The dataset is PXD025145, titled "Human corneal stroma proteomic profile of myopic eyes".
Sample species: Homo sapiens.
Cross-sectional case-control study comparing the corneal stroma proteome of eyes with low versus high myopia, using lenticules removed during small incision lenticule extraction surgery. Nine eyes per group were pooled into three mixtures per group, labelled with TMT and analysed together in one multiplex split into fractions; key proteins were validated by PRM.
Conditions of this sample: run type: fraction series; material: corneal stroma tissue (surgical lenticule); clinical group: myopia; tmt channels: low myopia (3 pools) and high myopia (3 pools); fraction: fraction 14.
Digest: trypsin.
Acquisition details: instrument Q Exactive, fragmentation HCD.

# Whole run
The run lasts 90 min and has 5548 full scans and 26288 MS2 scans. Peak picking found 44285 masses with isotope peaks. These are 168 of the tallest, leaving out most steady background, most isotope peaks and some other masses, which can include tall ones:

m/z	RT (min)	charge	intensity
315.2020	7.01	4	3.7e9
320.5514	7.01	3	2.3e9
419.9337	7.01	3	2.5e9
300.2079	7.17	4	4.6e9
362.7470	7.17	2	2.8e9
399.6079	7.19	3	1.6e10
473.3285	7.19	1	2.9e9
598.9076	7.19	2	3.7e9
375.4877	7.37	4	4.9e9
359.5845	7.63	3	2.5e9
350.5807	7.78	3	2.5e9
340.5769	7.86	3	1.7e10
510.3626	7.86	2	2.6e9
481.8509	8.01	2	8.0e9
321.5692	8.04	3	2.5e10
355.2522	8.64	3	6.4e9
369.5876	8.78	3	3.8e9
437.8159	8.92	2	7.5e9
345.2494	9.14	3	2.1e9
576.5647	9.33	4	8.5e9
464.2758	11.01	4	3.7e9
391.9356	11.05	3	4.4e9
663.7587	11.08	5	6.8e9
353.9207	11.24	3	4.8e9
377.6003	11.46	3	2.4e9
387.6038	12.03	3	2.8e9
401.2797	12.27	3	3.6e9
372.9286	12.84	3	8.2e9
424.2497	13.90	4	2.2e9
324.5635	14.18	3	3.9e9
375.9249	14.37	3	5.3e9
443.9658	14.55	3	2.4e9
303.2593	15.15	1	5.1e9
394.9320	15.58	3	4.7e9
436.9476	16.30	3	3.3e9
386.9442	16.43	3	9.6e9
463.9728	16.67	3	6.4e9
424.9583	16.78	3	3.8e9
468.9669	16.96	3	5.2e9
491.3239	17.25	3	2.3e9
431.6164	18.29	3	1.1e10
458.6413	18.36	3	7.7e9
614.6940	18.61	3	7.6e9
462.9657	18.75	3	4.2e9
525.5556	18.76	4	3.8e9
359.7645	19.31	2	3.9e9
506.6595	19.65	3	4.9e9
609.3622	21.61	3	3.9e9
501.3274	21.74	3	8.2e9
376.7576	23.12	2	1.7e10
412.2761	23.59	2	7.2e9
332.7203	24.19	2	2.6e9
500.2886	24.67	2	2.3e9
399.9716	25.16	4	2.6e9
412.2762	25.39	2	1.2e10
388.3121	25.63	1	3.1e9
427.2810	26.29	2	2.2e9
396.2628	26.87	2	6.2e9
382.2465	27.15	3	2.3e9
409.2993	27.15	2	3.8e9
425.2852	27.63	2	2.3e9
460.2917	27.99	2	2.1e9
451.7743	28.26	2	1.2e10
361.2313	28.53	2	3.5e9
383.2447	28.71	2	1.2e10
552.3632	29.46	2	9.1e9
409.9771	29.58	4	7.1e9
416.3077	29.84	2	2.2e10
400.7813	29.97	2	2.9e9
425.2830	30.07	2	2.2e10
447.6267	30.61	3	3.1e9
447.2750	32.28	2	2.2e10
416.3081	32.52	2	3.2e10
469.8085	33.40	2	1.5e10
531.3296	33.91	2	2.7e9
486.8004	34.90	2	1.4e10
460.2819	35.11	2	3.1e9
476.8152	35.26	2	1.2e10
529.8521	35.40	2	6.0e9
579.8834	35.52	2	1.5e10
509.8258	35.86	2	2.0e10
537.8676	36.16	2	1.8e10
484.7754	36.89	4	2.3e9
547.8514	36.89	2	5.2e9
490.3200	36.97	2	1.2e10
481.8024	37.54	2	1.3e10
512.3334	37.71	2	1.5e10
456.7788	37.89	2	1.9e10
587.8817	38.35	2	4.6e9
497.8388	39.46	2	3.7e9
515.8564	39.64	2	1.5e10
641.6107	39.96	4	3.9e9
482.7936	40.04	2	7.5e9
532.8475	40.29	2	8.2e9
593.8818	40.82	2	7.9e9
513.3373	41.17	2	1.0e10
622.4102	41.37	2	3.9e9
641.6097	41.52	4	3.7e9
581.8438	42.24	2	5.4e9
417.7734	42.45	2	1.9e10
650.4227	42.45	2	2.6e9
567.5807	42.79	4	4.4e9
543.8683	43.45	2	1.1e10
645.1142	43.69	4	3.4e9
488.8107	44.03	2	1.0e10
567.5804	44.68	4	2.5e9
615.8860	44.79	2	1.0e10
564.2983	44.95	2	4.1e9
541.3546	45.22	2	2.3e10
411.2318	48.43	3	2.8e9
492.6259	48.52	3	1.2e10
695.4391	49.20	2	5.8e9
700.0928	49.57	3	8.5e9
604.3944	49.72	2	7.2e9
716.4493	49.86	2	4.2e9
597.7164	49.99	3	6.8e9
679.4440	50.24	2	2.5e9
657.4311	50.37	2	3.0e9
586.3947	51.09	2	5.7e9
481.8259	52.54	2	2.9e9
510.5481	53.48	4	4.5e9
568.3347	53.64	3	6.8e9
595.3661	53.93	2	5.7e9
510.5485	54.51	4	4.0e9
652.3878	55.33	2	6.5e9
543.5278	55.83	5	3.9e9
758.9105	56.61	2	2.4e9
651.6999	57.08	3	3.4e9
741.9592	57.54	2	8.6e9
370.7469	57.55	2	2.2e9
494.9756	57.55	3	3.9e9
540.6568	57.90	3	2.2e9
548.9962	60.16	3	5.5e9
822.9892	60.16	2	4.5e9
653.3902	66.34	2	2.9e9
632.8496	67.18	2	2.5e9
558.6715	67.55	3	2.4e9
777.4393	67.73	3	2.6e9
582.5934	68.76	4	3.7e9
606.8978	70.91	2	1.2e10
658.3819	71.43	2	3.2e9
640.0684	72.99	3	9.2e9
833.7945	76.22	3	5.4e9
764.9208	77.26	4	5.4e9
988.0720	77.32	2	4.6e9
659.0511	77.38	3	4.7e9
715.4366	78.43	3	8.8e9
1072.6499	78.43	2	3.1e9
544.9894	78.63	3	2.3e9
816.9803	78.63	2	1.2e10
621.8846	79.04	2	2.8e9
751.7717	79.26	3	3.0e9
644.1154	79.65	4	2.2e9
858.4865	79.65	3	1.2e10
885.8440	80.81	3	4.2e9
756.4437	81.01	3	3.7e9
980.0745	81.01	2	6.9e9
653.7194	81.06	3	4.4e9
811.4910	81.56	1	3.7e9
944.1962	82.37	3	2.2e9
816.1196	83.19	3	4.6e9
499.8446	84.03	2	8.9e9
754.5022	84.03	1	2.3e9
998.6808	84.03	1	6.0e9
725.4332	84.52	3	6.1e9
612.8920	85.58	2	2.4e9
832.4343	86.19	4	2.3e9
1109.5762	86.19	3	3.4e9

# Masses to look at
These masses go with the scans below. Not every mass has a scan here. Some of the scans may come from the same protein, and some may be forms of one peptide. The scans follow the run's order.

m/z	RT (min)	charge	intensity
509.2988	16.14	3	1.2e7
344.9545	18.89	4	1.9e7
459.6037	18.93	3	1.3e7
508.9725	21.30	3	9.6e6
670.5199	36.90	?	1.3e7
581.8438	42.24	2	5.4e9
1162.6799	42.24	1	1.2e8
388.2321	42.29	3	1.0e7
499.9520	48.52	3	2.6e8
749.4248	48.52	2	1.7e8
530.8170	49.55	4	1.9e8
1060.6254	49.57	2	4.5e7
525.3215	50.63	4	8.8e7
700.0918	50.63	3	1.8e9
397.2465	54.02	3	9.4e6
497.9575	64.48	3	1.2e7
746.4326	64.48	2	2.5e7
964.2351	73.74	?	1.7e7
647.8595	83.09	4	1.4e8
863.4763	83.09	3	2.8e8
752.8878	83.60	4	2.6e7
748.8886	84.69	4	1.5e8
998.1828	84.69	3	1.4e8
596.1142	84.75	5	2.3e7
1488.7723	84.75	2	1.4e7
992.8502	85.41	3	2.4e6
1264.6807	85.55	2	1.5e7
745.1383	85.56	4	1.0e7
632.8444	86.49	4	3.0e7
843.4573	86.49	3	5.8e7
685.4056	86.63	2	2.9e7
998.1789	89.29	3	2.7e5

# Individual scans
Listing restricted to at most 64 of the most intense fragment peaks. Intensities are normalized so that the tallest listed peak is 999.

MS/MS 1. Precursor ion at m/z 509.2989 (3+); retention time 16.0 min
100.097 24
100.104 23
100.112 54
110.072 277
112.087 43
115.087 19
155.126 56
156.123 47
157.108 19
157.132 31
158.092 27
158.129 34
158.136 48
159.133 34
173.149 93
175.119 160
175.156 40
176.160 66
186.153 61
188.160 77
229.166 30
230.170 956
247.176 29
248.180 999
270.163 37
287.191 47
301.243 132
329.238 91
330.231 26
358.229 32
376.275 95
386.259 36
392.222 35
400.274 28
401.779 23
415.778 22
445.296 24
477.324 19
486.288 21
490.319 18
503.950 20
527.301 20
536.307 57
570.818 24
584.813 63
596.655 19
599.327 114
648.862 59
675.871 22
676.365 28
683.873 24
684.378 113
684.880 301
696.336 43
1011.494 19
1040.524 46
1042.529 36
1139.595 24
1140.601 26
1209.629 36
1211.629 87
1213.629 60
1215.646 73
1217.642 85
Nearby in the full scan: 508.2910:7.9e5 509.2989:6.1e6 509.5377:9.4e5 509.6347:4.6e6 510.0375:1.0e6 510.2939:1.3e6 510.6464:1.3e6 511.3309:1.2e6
First choice: [+229.1629]-VGSK[+229.1629]C[+57.0215]C[+57.0215]K[+229.1629]
Confidence: high, 90%
Assignments: 230.170 is whole tag, 301.243 is a1, 329.238 is b1, 376.275 is y1, 386.259 is b2, 415.778 is b4 2+, 445.296 is a3, 527.301 is y4 2+, 536.307 is y2, 570.818 is y5 2+, 599.327 is y6 2+, 696.336 is y3

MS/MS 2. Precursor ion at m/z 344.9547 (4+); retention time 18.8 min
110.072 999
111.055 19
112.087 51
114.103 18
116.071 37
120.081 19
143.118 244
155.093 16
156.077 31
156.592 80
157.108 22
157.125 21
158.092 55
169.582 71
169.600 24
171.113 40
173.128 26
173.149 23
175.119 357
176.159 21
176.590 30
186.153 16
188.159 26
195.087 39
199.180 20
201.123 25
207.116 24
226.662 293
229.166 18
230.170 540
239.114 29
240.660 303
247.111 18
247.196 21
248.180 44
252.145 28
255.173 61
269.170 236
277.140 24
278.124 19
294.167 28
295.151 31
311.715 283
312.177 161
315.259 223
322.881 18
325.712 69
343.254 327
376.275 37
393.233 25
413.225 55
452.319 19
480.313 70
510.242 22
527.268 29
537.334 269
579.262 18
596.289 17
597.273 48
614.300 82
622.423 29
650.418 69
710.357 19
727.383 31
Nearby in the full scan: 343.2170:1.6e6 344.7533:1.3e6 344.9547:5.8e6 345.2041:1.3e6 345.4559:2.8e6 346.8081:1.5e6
First choice: [+229.1629]-IHGILSNTHR
Confidence: very high, 99%
Assignments: 110.072 is imm(H), 112.087 is imm(R-NH3), 143.118 is internal GI-CO, 156.592 is y2 2+, 157.108 is y1-H2O, 158.092 is y1-NH3, 171.113 is internal GI, 173.128 is internal LS-CO, 175.119 is y1, 195.087 is internal HG, 201.123 is internal LS, 207.116 is y3 2+, 230.170 is whole tag, 239.114 is internal TH, 240.660 is b2 2+, 269.170 is b3 2+, 294.167 is y2-H2O, 295.151 is y2-NH3, 312.177 is y2, 315.259 is a1, 325.712 is b4 2+, 343.254 is b1, 413.225 is y3, 452.319 is a2, 480.313 is b2, 510.242 is y4-NH3, 527.268 is y4, 537.334 is b3, 596.289 is y5-H2O, 597.273 is y5-NH3, 614.300 is y5, 622.423 is a4, 650.418 is b4, 710.357 is y6-NH3, 727.383 is y6

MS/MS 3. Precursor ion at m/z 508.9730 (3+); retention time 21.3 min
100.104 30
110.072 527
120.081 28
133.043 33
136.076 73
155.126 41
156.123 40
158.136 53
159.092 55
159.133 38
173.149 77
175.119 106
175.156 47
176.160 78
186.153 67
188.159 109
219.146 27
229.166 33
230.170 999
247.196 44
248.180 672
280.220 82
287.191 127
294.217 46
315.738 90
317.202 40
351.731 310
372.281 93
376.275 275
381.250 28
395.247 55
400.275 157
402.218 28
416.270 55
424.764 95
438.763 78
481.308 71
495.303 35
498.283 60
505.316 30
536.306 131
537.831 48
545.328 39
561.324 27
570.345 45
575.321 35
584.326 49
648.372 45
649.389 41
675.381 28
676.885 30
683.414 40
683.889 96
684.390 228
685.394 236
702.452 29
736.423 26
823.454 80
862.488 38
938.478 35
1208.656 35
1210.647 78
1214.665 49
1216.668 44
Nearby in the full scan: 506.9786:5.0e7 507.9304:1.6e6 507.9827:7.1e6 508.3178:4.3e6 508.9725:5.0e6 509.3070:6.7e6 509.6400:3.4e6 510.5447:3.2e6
First choice: [+229.1629]-K[+229.1629]DSSLC[+57.0215]K[+229.1629]
Confidence: very high, 99%
Assignments: 133.043 is imm(C(cam)), 230.170 is whole tag, 294.217 is b1 2+, 351.731 is b2 2+, 376.275 is y1, 395.247 is b3 2+, 438.763 is b4 2+, 495.303 is b5 2+, 536.306 is y2, 575.321 is b6 2+, 649.389 is y3, 702.452 is b2, 736.423 is y4, 823.454 is y5, 938.478 is y6

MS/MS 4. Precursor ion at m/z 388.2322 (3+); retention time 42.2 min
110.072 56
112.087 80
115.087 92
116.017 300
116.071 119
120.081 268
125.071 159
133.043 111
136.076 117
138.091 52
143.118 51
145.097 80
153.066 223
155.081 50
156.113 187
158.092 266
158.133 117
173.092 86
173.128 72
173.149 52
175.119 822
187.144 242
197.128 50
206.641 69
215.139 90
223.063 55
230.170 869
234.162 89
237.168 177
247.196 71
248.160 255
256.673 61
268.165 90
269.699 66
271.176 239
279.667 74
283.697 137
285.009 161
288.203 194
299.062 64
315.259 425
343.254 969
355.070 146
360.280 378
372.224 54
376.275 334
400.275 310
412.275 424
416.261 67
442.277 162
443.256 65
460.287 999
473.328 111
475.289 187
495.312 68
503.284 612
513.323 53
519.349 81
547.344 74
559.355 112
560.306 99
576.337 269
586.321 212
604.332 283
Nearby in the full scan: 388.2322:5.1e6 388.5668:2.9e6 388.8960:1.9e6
First choice: [+229.1629]-LC[+57.0215]TVATLR
Confidence: very high, 99%
Assignments: 112.087 is imm(R-NH3), 133.043 is imm(C(cam)), 145.097 is internal AT-CO, 155.081 is internal AT-H2O, 158.092 is y1-NH3, 173.092 is internal AT, 175.119 is y1, 187.144 is internal TL-CO, 197.128 is internal TL-H2O, 215.139 is internal TL, 230.170 is whole tag, 271.176 is y2-NH3, 288.203 is y2, 315.259 is a1, 343.254 is b1, 372.224 is y3-NH3, 442.277 is y4-H2O, 443.256 is y4-NH3, 460.287 is y4, 475.289 is a2, 503.284 is b2, 559.355 is y5, 576.337 is a3, 586.321 is b3-H2O, 604.332 is b3

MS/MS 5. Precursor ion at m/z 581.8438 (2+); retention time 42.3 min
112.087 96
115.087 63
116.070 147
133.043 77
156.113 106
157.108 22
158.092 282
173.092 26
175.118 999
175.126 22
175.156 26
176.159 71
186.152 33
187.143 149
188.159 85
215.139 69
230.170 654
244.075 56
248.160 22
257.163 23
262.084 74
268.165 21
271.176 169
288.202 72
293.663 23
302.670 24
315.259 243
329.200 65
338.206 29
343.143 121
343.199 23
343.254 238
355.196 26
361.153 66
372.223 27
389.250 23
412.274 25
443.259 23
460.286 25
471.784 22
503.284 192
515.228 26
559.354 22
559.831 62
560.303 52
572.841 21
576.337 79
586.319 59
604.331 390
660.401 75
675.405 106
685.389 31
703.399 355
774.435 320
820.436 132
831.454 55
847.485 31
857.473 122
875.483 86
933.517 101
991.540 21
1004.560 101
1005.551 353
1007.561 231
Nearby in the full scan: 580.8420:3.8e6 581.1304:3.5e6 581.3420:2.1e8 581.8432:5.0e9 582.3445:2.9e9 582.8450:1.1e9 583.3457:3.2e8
The same neutral mass as scan 4, in a different charge state and at about the same time. Recurring here: that scan's b1, b2, b3, y1, y2, y4 and y5.
First choice: [+229.1629]-LC[+57.0215]TVATLR
Confidence: very high, 99%
Assignments: 112.087 is imm(R-NH3), 133.043 is imm(C(cam)), 157.108 is y1-H2O, 158.092 is y1-NH3, 173.092 is internal AT, 175.118 is y1, 187.143 is internal TL-CO, 215.139 is internal TL, 230.170 is whole tag, 244.075 is internal C[+57.0215]T-H2O, 262.084 is internal C[+57.0215]T, 271.176 is y2-NH3, 288.202 is y2, 315.259 is a1, 343.143 is internal C[+57.0215]TV-H2O, 343.254 is b1, 361.153 is internal C[+57.0215]TV, 372.223 is y3-NH3, 389.250 is y3, 443.259 is y4-NH3, 460.286 is y4, 503.284 is b2, 559.354 is y5, 572.841 is p-H2O 2+, 576.337 is a3, 586.319 is b3-H2O, 604.331 is b3, 660.401 is y6, 675.405 is a4, 685.389 is b4-H2O, 703.399 is b4, 774.435 is b5, 820.436 is y7, 847.485 is a6, 857.473 is b6-H2O, 875.483 is b6

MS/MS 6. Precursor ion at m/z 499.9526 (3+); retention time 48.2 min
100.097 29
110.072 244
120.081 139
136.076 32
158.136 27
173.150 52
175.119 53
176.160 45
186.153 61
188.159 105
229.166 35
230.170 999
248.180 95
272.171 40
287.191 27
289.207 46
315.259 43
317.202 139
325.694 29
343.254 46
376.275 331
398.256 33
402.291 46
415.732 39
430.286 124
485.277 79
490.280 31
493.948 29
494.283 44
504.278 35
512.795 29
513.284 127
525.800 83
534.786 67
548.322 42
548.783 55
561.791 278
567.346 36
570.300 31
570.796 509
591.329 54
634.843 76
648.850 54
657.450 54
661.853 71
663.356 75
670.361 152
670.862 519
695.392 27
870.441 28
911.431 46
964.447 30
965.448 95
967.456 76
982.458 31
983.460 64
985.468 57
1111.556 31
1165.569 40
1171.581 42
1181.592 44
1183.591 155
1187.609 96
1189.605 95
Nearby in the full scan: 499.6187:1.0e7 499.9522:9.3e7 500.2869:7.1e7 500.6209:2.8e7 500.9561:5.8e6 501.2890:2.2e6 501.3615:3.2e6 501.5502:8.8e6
First choice: [+229.1629]-SLHTLFGDK[+229.1629] with a sodium ion in place of a proton (+21.982 Da); the site is not settled
Confidence: high, 90%
Assignments: 110.072 is imm(H), 120.081 is imm(F), 230.170 is whole tag, 289.207 is a1, 317.202 is b1, 325.694 is b4-H2O 2+, 376.275 is y1, 402.291 is a2, 415.732 is y5 2+, 430.286 is b2, 493.948 is p-H2O 3+, 494.283 is p-H2O 3+ isotope, 513.284 is y2, 534.786 is y7 2+, 561.791 is b8 2+, 567.346 is b3, 570.300 is y3, 591.329 is y8 2+

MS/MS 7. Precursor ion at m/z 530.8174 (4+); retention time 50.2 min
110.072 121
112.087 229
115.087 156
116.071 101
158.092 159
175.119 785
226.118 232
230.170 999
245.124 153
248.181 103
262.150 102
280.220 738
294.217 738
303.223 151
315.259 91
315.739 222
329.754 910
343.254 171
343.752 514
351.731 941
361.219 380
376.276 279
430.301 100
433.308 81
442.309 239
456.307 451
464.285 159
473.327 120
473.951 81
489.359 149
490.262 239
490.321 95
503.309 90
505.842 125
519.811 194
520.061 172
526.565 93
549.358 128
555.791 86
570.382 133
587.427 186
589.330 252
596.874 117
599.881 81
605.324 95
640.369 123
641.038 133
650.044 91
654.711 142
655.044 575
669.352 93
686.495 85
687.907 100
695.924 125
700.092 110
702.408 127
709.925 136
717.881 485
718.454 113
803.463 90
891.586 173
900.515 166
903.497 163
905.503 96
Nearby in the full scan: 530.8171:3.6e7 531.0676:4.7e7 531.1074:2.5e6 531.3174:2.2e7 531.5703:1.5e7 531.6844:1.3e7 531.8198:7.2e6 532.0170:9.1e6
First choice: unassigned

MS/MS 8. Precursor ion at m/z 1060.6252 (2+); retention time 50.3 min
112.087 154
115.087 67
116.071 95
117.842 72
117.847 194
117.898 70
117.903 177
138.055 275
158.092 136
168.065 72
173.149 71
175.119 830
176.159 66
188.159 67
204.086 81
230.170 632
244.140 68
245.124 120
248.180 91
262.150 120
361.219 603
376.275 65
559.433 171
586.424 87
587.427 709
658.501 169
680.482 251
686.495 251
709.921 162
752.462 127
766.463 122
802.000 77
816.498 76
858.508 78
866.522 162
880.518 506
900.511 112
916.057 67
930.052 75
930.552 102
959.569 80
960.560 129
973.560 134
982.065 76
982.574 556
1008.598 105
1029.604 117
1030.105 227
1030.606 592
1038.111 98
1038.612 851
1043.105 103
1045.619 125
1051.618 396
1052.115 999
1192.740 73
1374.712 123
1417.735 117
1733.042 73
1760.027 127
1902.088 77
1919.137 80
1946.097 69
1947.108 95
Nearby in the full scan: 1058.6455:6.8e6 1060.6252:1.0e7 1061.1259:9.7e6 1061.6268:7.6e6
First choice: unassigned

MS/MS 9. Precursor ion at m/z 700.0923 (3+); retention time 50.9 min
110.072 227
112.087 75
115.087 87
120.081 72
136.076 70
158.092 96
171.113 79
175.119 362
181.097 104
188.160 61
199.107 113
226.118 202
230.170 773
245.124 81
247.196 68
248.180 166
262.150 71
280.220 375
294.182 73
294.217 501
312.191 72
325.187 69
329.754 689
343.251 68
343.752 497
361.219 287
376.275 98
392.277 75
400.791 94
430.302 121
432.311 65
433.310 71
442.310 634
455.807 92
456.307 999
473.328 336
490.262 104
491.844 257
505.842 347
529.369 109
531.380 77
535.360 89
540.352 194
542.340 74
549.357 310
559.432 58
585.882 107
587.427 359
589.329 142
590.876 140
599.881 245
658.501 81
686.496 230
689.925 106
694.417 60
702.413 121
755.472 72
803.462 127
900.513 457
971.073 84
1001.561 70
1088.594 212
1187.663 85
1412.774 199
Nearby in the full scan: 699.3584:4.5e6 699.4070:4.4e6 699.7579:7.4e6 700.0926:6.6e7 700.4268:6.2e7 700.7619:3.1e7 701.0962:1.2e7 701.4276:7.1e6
First choice: [+229.1629]-K[+229.1629]VPQVSTPTLVEVSR
Confidence: very high, 99%
Assignments: 112.087 is imm(R-NH3), 158.092 is y1-NH3, 171.113 is internal TP-CO, 175.119 is y1, 181.097 is internal TP-H2O, 199.107 is internal TP, 226.118 is internal PQ, 230.170 is whole tag, 245.124 is y2-NH3, 262.150 is y2, 294.182 is internal PTL-H2O, 294.217 is b1 2+, 312.191 is internal PTL, 325.187 is internal VPQ, 343.752 is b2 2+, 361.219 is y3, 392.277 is b3 2+, 456.307 is b4 2+, 490.262 is y4, 505.842 is b5 2+, 540.352 is b6-H2O 2+, 549.357 is b6 2+, 559.432 is a1, 587.427 is b1, 589.329 is y5, 590.876 is b7-H2O 2+, 599.881 is b7 2+, 658.501 is a2, 686.496 is b2, 689.925 is b9-H2O 2+, 694.417 is p-NH3 3+, 702.413 is y6, 755.472 is b10 2+, 803.462 is y7, 900.513 is y8, 1001.561 is y9, 1088.594 is y10, 1187.663 is y11, 1412.774 is y13

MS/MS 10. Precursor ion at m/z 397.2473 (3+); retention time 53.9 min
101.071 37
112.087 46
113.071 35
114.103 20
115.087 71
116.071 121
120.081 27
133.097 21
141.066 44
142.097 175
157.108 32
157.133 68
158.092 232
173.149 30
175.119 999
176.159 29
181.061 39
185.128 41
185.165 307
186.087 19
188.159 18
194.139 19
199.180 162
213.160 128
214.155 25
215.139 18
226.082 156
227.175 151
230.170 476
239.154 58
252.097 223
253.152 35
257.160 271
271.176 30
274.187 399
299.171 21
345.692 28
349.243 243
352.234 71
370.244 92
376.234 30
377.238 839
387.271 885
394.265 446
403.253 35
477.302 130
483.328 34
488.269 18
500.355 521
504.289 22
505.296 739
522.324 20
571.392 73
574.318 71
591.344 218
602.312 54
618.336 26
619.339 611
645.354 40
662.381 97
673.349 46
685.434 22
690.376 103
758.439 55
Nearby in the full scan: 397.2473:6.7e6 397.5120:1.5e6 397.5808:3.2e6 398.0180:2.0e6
First choice: [+229.1629]-FQNALLVR
Confidence: low, 50%
Competing matches: [+229.1629]-FQNALIVR (low, 50%)
Mass alone cannot separate the I and L versions.
Assignments, taking the likeliest candidate: 101.071 is imm(Q), 112.087 is imm(R-NH3), 120.081 is imm(F), 157.108 is y1-H2O, 157.133 is internal AL-CO, 158.092 is y1-NH3, 175.119 is y1, 185.128 is internal AL, 185.165 is internal LV-CO, 186.087 is internal NA, 194.139 is y3 2+, 199.180 is internal LL-CO, 213.160 is internal LV, 227.175 is internal LL, 230.170 is whole tag, 257.160 is y2-NH3, 274.187 is y2, 299.171 is internal NAL, 349.243 is a1, 370.244 is y3-NH3, 377.238 is b1, 387.271 is y3, 477.302 is a2, 483.328 is y4-NH3, 488.269 is b2-NH3, 500.355 is y4, 505.296 is b2, 571.392 is y5, 591.344 is a3, 602.312 is b3-NH3, 619.339 is b3, 662.381 is a4, 673.349 is b4-NH3, 685.434 is y6, 690.376 is b4

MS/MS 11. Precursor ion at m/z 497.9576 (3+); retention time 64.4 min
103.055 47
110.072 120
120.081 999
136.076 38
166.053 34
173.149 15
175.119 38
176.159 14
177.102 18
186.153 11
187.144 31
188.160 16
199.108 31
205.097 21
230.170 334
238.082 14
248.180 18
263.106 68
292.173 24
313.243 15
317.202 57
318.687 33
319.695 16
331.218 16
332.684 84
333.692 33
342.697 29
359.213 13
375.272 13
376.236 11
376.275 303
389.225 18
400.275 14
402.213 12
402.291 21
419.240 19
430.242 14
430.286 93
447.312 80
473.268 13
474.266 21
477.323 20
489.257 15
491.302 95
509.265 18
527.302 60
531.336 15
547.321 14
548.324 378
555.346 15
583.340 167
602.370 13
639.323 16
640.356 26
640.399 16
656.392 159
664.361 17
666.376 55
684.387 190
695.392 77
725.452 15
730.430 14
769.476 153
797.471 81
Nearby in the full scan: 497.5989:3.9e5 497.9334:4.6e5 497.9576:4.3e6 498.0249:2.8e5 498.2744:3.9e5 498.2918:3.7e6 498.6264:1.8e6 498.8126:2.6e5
Compared with scan 6, this peptide measures about 5.99 Da lighter. Shared peaks include that scan's b1, b2 and y1.
First choice: [+229.1629]-SLH[+15.9949]TLFGDK[+229.1629]
Confidence: high, 90%
Assignments: 110.072 is imm(H), 120.081 is imm(F), 177.102 is internal FG-CO, 205.097 is internal FG, 230.170 is whole tag, 292.173 is b3 2+, 317.202 is b1, 333.692 is b4-H2O 2+, 342.697 is b4 2+, 376.275 is y1, 402.291 is a2, 430.286 is b2, 491.302 is y2, 548.324 is y3, 555.346 is a3, 583.340 is b3, 656.392 is a4, 666.376 is b4-H2O, 684.387 is b4, 695.392 is y4, 769.476 is a5, 797.471 is b5

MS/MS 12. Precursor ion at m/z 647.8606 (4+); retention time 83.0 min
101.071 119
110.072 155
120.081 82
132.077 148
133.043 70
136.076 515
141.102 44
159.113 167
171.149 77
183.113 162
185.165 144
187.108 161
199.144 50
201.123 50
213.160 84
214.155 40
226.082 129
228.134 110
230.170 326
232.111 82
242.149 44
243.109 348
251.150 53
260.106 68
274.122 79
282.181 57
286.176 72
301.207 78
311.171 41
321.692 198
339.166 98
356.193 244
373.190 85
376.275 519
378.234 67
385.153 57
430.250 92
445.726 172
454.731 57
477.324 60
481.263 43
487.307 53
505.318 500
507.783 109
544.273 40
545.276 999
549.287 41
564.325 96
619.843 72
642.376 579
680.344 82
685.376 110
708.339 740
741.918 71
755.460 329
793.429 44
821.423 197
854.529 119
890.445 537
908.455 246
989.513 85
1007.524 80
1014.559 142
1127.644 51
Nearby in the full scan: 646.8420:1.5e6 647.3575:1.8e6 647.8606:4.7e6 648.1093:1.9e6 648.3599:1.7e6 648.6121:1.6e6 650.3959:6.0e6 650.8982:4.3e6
First choice: [+229.1629]-AEDYLSVVLNQLC[+57.0215]VLHEK[+229.1629]
Confidence: very high, 99%
Assignments: 101.071 is imm(Q), 110.072 is imm(H), 133.043 is imm(C(cam)), 136.076 is imm(Y), 159.113 is internal SV-CO, 171.149 is internal VV-CO, 183.113 is internal LS-H2O, 185.165 is internal VL-CO, 187.108 is internal SV, 199.144 is internal VV, 201.123 is internal LS, 213.160 is internal VL, 214.155 is internal QL-CO, 228.134 is internal LN, 230.170 is whole tag, 232.111 is internal C[+57.0215]V-CO, 242.149 is internal QL, 243.109 is internal NQ, 251.150 is internal LH, 260.106 is internal C[+57.0215]V, 274.122 is internal LC[+57.0215], 286.176 is internal SVV, 301.207 is b1, 321.692 is y3 2+, 356.193 is internal LNQ, 373.190 is internal LC[+57.0215]V, 376.275 is y1, 378.234 is y4 2+, 430.250 is b2, 487.307 is y2-H2O, 505.318 is y2, 507.783 is y6 2+, 545.276 is b3, 564.325 is y7 2+, 619.843 is y8-NH3 2+, 642.376 is y3, 680.344 is a4, 685.376 is y9 2+, 708.339 is b4, 741.918 is y10 2+, 755.460 is y4, 793.429 is a5, 821.423 is b5, 854.529 is y5, 890.445 is b6-H2O, 908.455 is b6, 989.513 is b7-H2O, 1007.524 is b7, 1014.559 is y6, 1127.644 is y7

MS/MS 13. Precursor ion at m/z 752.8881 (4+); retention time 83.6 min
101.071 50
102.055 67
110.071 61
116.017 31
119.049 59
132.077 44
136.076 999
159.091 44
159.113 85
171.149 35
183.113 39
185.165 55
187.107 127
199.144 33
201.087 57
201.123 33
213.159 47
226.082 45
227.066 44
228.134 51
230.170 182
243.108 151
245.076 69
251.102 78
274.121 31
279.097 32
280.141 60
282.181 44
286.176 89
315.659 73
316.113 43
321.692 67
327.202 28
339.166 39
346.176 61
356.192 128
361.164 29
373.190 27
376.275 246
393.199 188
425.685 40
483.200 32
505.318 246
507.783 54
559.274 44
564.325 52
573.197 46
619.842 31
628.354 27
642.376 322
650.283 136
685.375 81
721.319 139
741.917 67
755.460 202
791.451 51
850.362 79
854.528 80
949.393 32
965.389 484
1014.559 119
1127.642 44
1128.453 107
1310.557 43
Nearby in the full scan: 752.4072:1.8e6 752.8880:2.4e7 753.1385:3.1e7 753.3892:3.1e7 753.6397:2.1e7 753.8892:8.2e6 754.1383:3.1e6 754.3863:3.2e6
Against scan 12, the neutral mass is about 420.11 Da heavier. Shared peaks include that scan's y4, y5, y6, y6 2+, y7, y7 2+, y9 2+ and y10 2+. Shifted by that mass: that scan's b1 to 721.319 (b4 here), b2 to 850.362 (b5 here), b3 to 965.389 (b6 here), b4 to 1128.453 (b7 here).
First choice: [+229.1629]-M[+31.9898]PC[+57.0215]AEDYLSVVLNQLC[+57.0215]VLHEK[+229.1629]
Confidence: high, 90%
Assignments: 101.071 is imm(Q), 102.055 is imm(E), 110.071 is imm(H), 136.076 is imm(Y), 159.113 is internal SV-CO, 171.149 is internal VV-CO, 183.113 is internal LS-H2O, 185.165 is internal VL-CO, 187.107 is internal SV, 199.144 is internal VV, 201.087 is internal AE, 201.123 is internal LS, 213.159 is internal VL, 227.066 is internal ED-H2O, 228.134 is internal LN, 230.170 is whole tag, 243.108 is internal NQ, 245.076 is internal ED, 251.102 is internal DY-CO, 274.121 is internal LC[+57.0215], 279.097 is internal DY, 286.176 is internal SVV, 316.113 is internal AED, 321.692 is y3 2+, 327.202 is internal VLN, 356.192 is internal LNQ, 373.190 is internal LC[+57.0215]V, 376.275 is y1, 393.199 is b1, 505.318 is y2, 507.783 is y6 2+, 564.325 is y7 2+, 573.197 is internal PC[+57.0215]AED, 619.842 is y8-NH3 2+, 628.354 is y8 2+, 642.376 is y3, 650.283 is b3, 685.375 is y9 2+, 721.319 is b4, 741.917 is y10 2+, 755.460 is y4, 791.451 is y11 2+, 850.362 is b5, 854.528 is y5, 965.389 is b6, 1014.559 is y6, 1127.642 is y7, 1128.453 is b7, 1310.557 is b9-H2O

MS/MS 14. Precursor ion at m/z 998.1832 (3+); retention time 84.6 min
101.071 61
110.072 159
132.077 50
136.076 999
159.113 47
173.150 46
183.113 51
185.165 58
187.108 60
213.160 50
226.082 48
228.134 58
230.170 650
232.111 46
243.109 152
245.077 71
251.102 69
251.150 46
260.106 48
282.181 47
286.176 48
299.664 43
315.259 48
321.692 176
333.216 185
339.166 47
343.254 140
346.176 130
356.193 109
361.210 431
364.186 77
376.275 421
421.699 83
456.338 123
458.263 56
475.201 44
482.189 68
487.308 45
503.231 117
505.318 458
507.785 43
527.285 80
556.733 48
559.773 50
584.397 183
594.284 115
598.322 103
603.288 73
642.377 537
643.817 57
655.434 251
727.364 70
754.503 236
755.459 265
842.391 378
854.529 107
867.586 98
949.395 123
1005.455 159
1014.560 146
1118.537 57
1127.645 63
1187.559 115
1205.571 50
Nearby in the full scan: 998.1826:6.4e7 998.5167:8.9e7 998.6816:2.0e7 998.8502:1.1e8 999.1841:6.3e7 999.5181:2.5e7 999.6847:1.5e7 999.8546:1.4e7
Against scan 13, this peptide measures about 16.00 Da lighter. The peaks in common include that scan's y2, y3, y3 2+, y4, y5, y6, y6 2+ and y7. Shifted by that mass: scan 13's b6 to 949.395.
First choice: [+229.1629]-M[+15.9949]PC[+57.0215]AEDYLSVVLNQLC[+57.0215]VLHEK[+229.1629]
Confidence: high, 85%
Assignments: 101.071 is imm(Q), 110.072 is imm(H), 136.076 is imm(Y), 230.170 is whole tag, 286.176 is internal SVV, 321.692 is y3 2+, 346.176 is internal YLS-H2O, 356.193 is internal LNQ, 364.186 is internal YLS, 376.275 is y1, 487.308 is y2-H2O, 505.318 is y2, 507.785 is y6 2+, 642.377 is y3, 755.459 is y4, 854.529 is y5, 949.395 is b6, 1014.560 is y6, 1127.645 is y7

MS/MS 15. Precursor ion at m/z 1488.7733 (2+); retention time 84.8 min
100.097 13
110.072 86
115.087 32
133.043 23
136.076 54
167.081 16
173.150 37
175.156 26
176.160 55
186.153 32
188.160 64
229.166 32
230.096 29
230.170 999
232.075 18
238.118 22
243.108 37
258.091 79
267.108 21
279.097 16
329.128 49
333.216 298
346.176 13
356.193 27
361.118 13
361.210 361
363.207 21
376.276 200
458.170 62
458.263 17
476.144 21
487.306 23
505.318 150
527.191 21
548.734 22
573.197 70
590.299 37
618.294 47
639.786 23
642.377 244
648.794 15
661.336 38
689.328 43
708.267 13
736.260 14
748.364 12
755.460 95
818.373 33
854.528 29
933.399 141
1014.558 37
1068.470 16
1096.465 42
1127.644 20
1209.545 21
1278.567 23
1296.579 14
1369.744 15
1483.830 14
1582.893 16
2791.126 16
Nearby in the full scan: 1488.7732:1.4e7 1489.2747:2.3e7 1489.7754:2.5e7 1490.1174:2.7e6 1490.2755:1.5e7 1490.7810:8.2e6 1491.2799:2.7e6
Against scan 14, this peptide measures about 16.00 Da lighter. Shared peaks include that scan's y1, y2, y3, y4, y5, y6 and y7. Moved by the same mass: scan 14's b6 to 933.399.
First choice: [+229.1629]-MPC[+57.0215]AEDYLSVVLNQLC[+57.0215]VLHEK[+229.1629]
Confidence: very high, 99%
Assignments: 110.072 is imm(H), 133.043 is imm(C(cam)), 136.076 is imm(Y), 230.096 is internal PC[+57.0215]-CO, 230.170 is whole tag, 232.075 is internal C[+57.0215]A, 243.108 is internal NQ, 258.091 is internal PC[+57.0215], 267.108 is internal HE, 279.097 is internal DY, 329.128 is internal PC[+57.0215]A, 333.216 is a1, 356.193 is internal LNQ, 361.118 is internal C[+57.0215]AE, 361.210 is b1, 376.276 is y1, 458.170 is internal PC[+57.0215]AE, 458.263 is b2, 476.144 is internal C[+57.0215]AED, 487.306 is y2-H2O, 505.318 is y2, 573.197 is internal PC[+57.0215]AED, 590.299 is a3, 618.294 is b3, 642.377 is y3, 661.336 is a4, 689.328 is b4, 736.260 is internal PC[+57.0215]AEDY, 755.460 is y4, 818.373 is b5, 854.528 is y5, 933.399 is b6, 1014.558 is y6, 1068.470 is a7, 1096.465 is b7, 1127.644 is y7, 1209.545 is b8, 1278.567 is b9-H2O, 1296.579 is b9, 1369.744 is y9

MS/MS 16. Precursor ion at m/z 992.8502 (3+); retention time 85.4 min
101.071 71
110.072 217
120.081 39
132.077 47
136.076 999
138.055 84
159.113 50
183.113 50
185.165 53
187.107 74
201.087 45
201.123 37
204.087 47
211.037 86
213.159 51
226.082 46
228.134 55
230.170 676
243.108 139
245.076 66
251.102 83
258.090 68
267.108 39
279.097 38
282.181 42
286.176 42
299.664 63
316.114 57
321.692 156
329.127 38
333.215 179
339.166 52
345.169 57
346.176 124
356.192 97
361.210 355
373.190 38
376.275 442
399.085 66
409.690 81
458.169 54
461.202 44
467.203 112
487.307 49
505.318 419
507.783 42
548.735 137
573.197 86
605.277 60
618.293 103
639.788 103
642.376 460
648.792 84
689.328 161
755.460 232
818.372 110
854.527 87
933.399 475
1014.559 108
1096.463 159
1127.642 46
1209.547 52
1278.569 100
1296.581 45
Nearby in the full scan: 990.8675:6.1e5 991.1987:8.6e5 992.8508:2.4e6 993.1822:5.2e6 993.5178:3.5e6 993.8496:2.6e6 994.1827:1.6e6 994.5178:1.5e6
Same neutral mass as scan 15, at another charge. The peaks in common include scan 15's b9, y1, y2, y3, y4, y5, y6 and y7.
First choice: [+229.1629]-MPC[+57.0215]AEDYLSVVLNQLC[+57.0215]VLHEK[+229.1629]
Confidence: very high, 99%
Assignments: 101.071 is imm(Q), 110.072 is imm(H), 136.076 is imm(Y), 159.113 is internal SV-CO, 183.113 is internal LS-H2O, 185.165 is internal VL-CO, 187.107 is internal SV, 201.087 is internal AE, 201.123 is internal LS, 213.159 is internal VL, 228.134 is internal LN, 230.170 is whole tag, 243.108 is internal NQ, 245.076 is internal ED, 251.102 is internal DY-CO, 258.090 is internal PC[+57.0215], 267.108 is internal HE, 279.097 is internal DY, 286.176 is internal SVV, 316.114 is internal AED, 321.692 is y3 2+, 329.127 is internal PC[+57.0215]A, 333.215 is a1, 356.192 is internal LNQ, 361.210 is b1, 373.190 is internal LC[+57.0215]V, 376.275 is y1, 458.169 is internal PC[+57.0215]AE, 487.307 is y2-H2O, 505.318 is y2, 507.783 is y6 2+, 573.197 is internal PC[+57.0215]AED, 618.293 is b3, 642.376 is y3, 689.328 is b4, 755.460 is y4, 818.372 is b5, 854.527 is y5, 933.399 is b6, 1014.559 is y6, 1096.463 is b7, 1127.642 is y7, 1209.547 is b8, 1278.569 is b9-H2O, 1296.581 is b9

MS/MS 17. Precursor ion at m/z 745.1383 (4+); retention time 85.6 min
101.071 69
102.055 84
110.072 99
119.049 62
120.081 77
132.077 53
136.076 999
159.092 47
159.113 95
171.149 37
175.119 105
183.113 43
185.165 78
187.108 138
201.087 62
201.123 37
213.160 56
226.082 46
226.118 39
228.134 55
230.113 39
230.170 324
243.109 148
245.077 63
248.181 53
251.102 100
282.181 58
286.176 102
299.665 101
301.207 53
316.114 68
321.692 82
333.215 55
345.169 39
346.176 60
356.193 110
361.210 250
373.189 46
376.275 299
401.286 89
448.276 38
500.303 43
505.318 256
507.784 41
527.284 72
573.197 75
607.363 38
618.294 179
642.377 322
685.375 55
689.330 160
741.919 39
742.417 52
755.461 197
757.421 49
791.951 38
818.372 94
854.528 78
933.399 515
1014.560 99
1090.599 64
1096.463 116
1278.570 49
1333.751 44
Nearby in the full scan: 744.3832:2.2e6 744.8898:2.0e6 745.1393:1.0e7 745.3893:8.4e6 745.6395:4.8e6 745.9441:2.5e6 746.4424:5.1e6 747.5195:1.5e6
First choice: [+229.1629]-MPC[+57.0215]AEDYLSVVLNQLC[+57.0215]VLHEK[+229.1629] at M+1
Confidence: moderate, 75%
Competing matches: [+229.1629]-MPC[+57.0215]AEDYLSVVLN[+0.9840]QLC[+57.0215]VLHEK[+229.1629] (very low, 5%)
Either deamidation, or the instrument picked a heavier isotope.
Assignments, taking the likeliest candidate: 101.071 is imm(Q), 102.055 is imm(E), 110.072 is imm(H), 136.076 is imm(Y), 159.113 is internal SV-CO, 183.113 is internal LS-H2O, 185.165 is internal VL-CO, 187.108 is internal SV, 201.087 is internal AE, 201.123 is internal LS, 213.160 is internal VL, 228.134 is internal LN, 230.170 is whole tag, 243.109 is internal NQ, 245.077 is internal ED, 286.176 is internal SVV, 316.114 is internal AED, 321.692 is y3 2+, 333.215 is a1, 356.193 is internal LNQ, 361.210 is b1, 373.189 is internal LC[+57.0215]V, 376.275 is y1, 505.318 is y2, 507.784 is y6 2+, 573.197 is internal PC[+57.0215]AED, 618.294 is b3, 642.377 is y3, 685.375 is y9 2+, 689.330 is b4, 741.919 is y10 2+, 742.417 is y10 2+ isotope, 755.461 is y4, 818.372 is b5, 854.528 is y5, 933.399 is b6, 1014.560 is y6, 1096.463 is b7, 1278.570 is b9-H2O

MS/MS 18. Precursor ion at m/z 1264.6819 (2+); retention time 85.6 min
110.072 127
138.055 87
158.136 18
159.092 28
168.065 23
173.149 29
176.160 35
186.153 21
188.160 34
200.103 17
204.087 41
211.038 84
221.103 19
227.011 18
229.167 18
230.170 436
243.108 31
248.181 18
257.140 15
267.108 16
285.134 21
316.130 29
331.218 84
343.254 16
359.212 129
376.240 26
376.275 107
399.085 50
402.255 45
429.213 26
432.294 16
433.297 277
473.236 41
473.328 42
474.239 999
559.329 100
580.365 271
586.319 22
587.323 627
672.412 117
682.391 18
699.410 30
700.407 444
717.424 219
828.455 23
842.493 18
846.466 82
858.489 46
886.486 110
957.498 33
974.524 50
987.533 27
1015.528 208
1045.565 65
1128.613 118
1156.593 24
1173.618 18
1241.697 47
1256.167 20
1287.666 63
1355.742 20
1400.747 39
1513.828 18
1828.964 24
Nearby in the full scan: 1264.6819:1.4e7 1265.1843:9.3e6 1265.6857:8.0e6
First choice: [+229.1629]-EDLIWELLNQAQEHFGK[+229.1629]
Confidence: very high, 99%
Assignments: 110.072 is imm(H), 159.092 is imm(W), 200.103 is internal QA, 230.170 is whole tag, 243.108 is internal NQ, 257.140 is internal HF-CO, 267.108 is internal EH, 285.134 is internal HF, 316.130 is internal WE, 331.218 is a1, 359.212 is b1, 376.275 is y1, 429.213 is internal IWE, 433.297 is y2, 474.239 is b2, 559.329 is a3, 580.365 is y3, 587.323 is b3, 672.412 is a4, 682.391 is b4-H2O, 699.410 is y4-H2O, 700.407 is b4, 717.424 is y4, 828.455 is y5-H2O, 846.466 is y5, 858.489 is a5, 886.486 is b5, 957.498 is y6-NH3, 974.524 is y6, 987.533 is a6, 1015.528 is b6, 1045.565 is y7, 1128.613 is b7, 1156.593 is y8-NH3, 1173.618 is y8, 1241.697 is b8, 1256.167 is p-NH3 2+, 1287.666 is y9, 1355.742 is b9, 1400.747 is y10, 1513.828 is y11, 1828.964 is y13

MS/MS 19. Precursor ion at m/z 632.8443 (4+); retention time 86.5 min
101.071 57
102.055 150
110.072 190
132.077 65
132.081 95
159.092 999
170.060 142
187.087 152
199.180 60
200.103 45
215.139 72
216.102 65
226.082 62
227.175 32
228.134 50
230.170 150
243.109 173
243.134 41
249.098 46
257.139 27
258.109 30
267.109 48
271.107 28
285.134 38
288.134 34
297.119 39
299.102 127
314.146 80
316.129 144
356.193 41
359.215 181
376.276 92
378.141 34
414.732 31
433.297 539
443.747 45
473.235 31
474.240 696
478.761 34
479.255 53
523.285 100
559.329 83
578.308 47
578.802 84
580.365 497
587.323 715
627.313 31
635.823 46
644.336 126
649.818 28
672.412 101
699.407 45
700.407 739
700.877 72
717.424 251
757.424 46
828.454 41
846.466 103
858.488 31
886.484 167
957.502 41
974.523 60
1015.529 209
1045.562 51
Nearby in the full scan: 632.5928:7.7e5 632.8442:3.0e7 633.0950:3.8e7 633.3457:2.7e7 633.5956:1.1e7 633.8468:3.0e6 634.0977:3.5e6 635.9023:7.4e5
Same neutral mass as scan 18, in a different charge state. The peaks in common include that scan's b6, y1, y2, y3, y4, y5, y6 and y7.
First choice: [+229.1629]-EDLIWELLNQAQEHFGK[+229.1629]
Confidence: very high, 99%
Assignments: 101.071 is imm(Q), 102.055 is imm(E), 110.072 is imm(H), 159.092 is imm(W), 199.180 is internal LI-CO, 200.103 is internal QA, 215.139 is internal EL-CO, 227.175 is internal LI, 228.134 is internal LN, 230.170 is whole tag, 243.109 is internal NQ, 243.134 is internal EL, 249.098 is internal EH-H2O, 257.139 is internal HF-CO, 258.109 is internal QE, 267.109 is internal EH, 285.134 is internal HF, 288.134 is internal WE-CO, 314.146 is internal NQA, 316.129 is internal WE, 356.193 is internal LNQ, 359.215 is b1, 376.276 is y1, 414.732 is y5-H2O 2+, 433.297 is y2, 474.240 is b2, 478.761 is y6-H2O 2+, 479.255 is y6-NH3 2+, 523.285 is y7 2+, 559.329 is a3, 578.308 is y8-H2O 2+, 578.802 is y8-NH3 2+, 580.365 is y3, 587.323 is b3, 635.823 is y9-NH3 2+, 644.336 is y9 2+, 672.412 is a4, 700.407 is b4, 700.877 is y10 2+, 717.424 is y4, 757.424 is y11 2+, 828.454 is y5-H2O, 846.466 is y5, 858.488 is a5, 886.484 is b5, 957.502 is y6-NH3, 974.523 is y6, 1015.529 is b6, 1045.562 is y7

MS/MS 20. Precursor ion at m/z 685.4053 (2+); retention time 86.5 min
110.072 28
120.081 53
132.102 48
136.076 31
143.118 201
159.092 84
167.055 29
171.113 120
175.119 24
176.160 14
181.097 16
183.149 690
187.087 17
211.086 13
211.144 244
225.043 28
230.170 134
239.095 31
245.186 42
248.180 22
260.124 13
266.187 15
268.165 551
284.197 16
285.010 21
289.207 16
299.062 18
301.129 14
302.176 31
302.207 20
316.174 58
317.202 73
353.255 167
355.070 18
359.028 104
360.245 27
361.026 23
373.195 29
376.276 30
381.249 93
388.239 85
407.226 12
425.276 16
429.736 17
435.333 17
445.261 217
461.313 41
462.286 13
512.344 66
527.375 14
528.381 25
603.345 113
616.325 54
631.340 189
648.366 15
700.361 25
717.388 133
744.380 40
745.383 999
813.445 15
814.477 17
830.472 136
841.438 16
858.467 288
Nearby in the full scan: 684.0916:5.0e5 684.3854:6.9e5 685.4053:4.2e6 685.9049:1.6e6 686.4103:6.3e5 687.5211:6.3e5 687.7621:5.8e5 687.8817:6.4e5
First choice: [+229.1629]-SAGWNIPIGLL
Confidence: very high, 99%
Assignments: 132.102 is y1, 159.092 is imm(W), 230.170 is whole tag, 245.186 is y2, 268.165 is internal PIG, 284.197 is y3-H2O, 289.207 is a1, 302.207 is y3, 317.202 is b1, 360.245 is a2, 381.249 is internal IPIG, 388.239 is b2, 445.261 is b3, 512.344 is y5, 603.345 is a4, 631.340 is b4, 717.388 is a5, 745.383 is b5, 830.472 is a6, 841.438 is b6-NH3, 858.467 is b6

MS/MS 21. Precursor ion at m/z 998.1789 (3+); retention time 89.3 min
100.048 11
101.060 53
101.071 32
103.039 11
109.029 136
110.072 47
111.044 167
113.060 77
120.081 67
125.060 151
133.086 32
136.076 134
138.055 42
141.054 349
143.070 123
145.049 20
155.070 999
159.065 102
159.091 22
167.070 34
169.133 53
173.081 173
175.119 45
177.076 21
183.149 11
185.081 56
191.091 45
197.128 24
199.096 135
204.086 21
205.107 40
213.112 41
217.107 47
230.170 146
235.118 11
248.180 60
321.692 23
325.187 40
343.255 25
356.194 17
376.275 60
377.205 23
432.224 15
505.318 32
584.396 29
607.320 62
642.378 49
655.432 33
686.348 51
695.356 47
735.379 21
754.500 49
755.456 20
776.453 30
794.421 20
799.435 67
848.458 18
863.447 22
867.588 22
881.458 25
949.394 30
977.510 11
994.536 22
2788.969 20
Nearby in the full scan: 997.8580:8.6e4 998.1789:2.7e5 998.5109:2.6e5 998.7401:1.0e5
First choice: [+229.1629]-ASYSGVSLFSNPVQYWEIQPSTFR
Confidence: high, 90%
Assignments: 101.071 is imm(Q), 120.081 is imm(F), 136.076 is imm(Y), 159.091 is imm(W), 175.119 is y1, 230.170 is whole tag, 607.320 is y5, 695.356 is b5, 735.379 is y6, 794.421 is b6, 848.458 is y7, 863.447 is b7-H2O, 881.458 is b7, 977.510 is y8, 994.536 is b8

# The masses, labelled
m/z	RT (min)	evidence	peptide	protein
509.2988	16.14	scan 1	[+229.1629]-VGSK[+229.1629]C[+57.0215]C[+57.0215]K[+229.1629]	ALB
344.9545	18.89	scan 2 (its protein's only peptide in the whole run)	[+229.1629]-IHGILSNTHR	PLXDC2 (rests on one peptide)
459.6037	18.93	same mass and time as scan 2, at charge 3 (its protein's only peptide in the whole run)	[+229.1629]-IHGILSNTHR	PLXDC2 (rests on one peptide)
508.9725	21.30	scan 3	[+229.1629]-K[+229.1629]DSSLC[+57.0215]K[+229.1629]	TF
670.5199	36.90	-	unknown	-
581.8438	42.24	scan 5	[+229.1629]-LC[+57.0215]TVATLR	ALB
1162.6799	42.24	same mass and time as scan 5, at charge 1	[+229.1629]-LC[+57.0215]TVATLR	ALB
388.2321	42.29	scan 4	[+229.1629]-LC[+57.0215]TVATLR	ALB
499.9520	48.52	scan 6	[+229.1629]-SLHTLFGDK[+229.1629] plus a sodium ion in place of a proton (+21.982 Da), site not determined	ALB
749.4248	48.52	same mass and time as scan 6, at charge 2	[+229.1629]-SLHTLFGDK[+229.1629], carrying a sodium ion in place of a proton (+21.982 Da) at an undetermined site	ALB
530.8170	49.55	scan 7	unknown	-
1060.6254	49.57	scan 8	unknown	-
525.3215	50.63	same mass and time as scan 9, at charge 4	[+229.1629]-K[+229.1629]VPQVSTPTLVEVSR	ALB
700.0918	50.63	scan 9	[+229.1629]-K[+229.1629]VPQVSTPTLVEVSR	ALB
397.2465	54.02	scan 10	[+229.1629]-FQNALLVR (I or L uncertain)	ALB
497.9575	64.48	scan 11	[+229.1629]-SLH[+15.9949]TLFGDK[+229.1629]	ALB
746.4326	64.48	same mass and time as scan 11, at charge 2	[+229.1629]-SLH[+15.9949]TLFGDK[+229.1629]	ALB
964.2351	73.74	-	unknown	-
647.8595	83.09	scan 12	[+229.1629]-AEDYLSVVLNQLC[+57.0215]VLHEK[+229.1629]	ALB
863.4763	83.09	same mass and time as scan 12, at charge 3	[+229.1629]-AEDYLSVVLNQLC[+57.0215]VLHEK[+229.1629]	ALB
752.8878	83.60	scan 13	[+229.1629]-M[+31.9898]PC[+57.0215]AEDYLSVVLNQLC[+57.0215]VLHEK[+229.1629]	ALB
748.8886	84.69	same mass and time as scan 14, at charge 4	[+229.1629]-M[+15.9949]PC[+57.0215]AEDYLSVVLNQLC[+57.0215]VLHEK[+229.1629]	ALB
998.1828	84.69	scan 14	[+229.1629]-M[+15.9949]PC[+57.0215]AEDYLSVVLNQLC[+57.0215]VLHEK[+229.1629]	ALB
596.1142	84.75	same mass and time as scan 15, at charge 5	[+229.1629]-MPC[+57.0215]AEDYLSVVLNQLC[+57.0215]VLHEK[+229.1629]	ALB
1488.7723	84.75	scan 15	[+229.1629]-MPC[+57.0215]AEDYLSVVLNQLC[+57.0215]VLHEK[+229.1629]	ALB
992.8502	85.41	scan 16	[+229.1629]-MPC[+57.0215]AEDYLSVVLNQLC[+57.0215]VLHEK[+229.1629]	ALB
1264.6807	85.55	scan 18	[+229.1629]-EDLIWELLNQAQEHFGK[+229.1629]	TF
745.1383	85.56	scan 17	[+229.1629]-MPC[+57.0215]AEDYLSVVLNQLC[+57.0215]VLHEK[+229.1629] at M+1 (uncertain)	ALB, if the peptide is right
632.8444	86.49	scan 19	[+229.1629]-EDLIWELLNQAQEHFGK[+229.1629]	TF
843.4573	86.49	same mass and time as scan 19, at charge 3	[+229.1629]-EDLIWELLNQAQEHFGK[+229.1629]	TF
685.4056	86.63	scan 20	[+229.1629]-SAGWNIPIGLL	TF
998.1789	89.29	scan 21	[+229.1629]-ASYSGVSLFSNPVQYWEIQPSTFR	DCN

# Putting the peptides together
- Scans 1, 4, 5, 6, 9, 10, 11, 12, 13, 14, 15 and 16: 7 peptides of Albumin (ALB, P02768). These scans cover residues 89-105, 427-434, 438-452, 457-463 and 470-490 of its 609 residues. Scan 17 may belong here too.
- Scans 3, 18, 19 and 20: 3 peptides of Serotransferrin (TF, P02787). These scans cover residues 144-154, 279-295 and 509-515 of its 698 residues.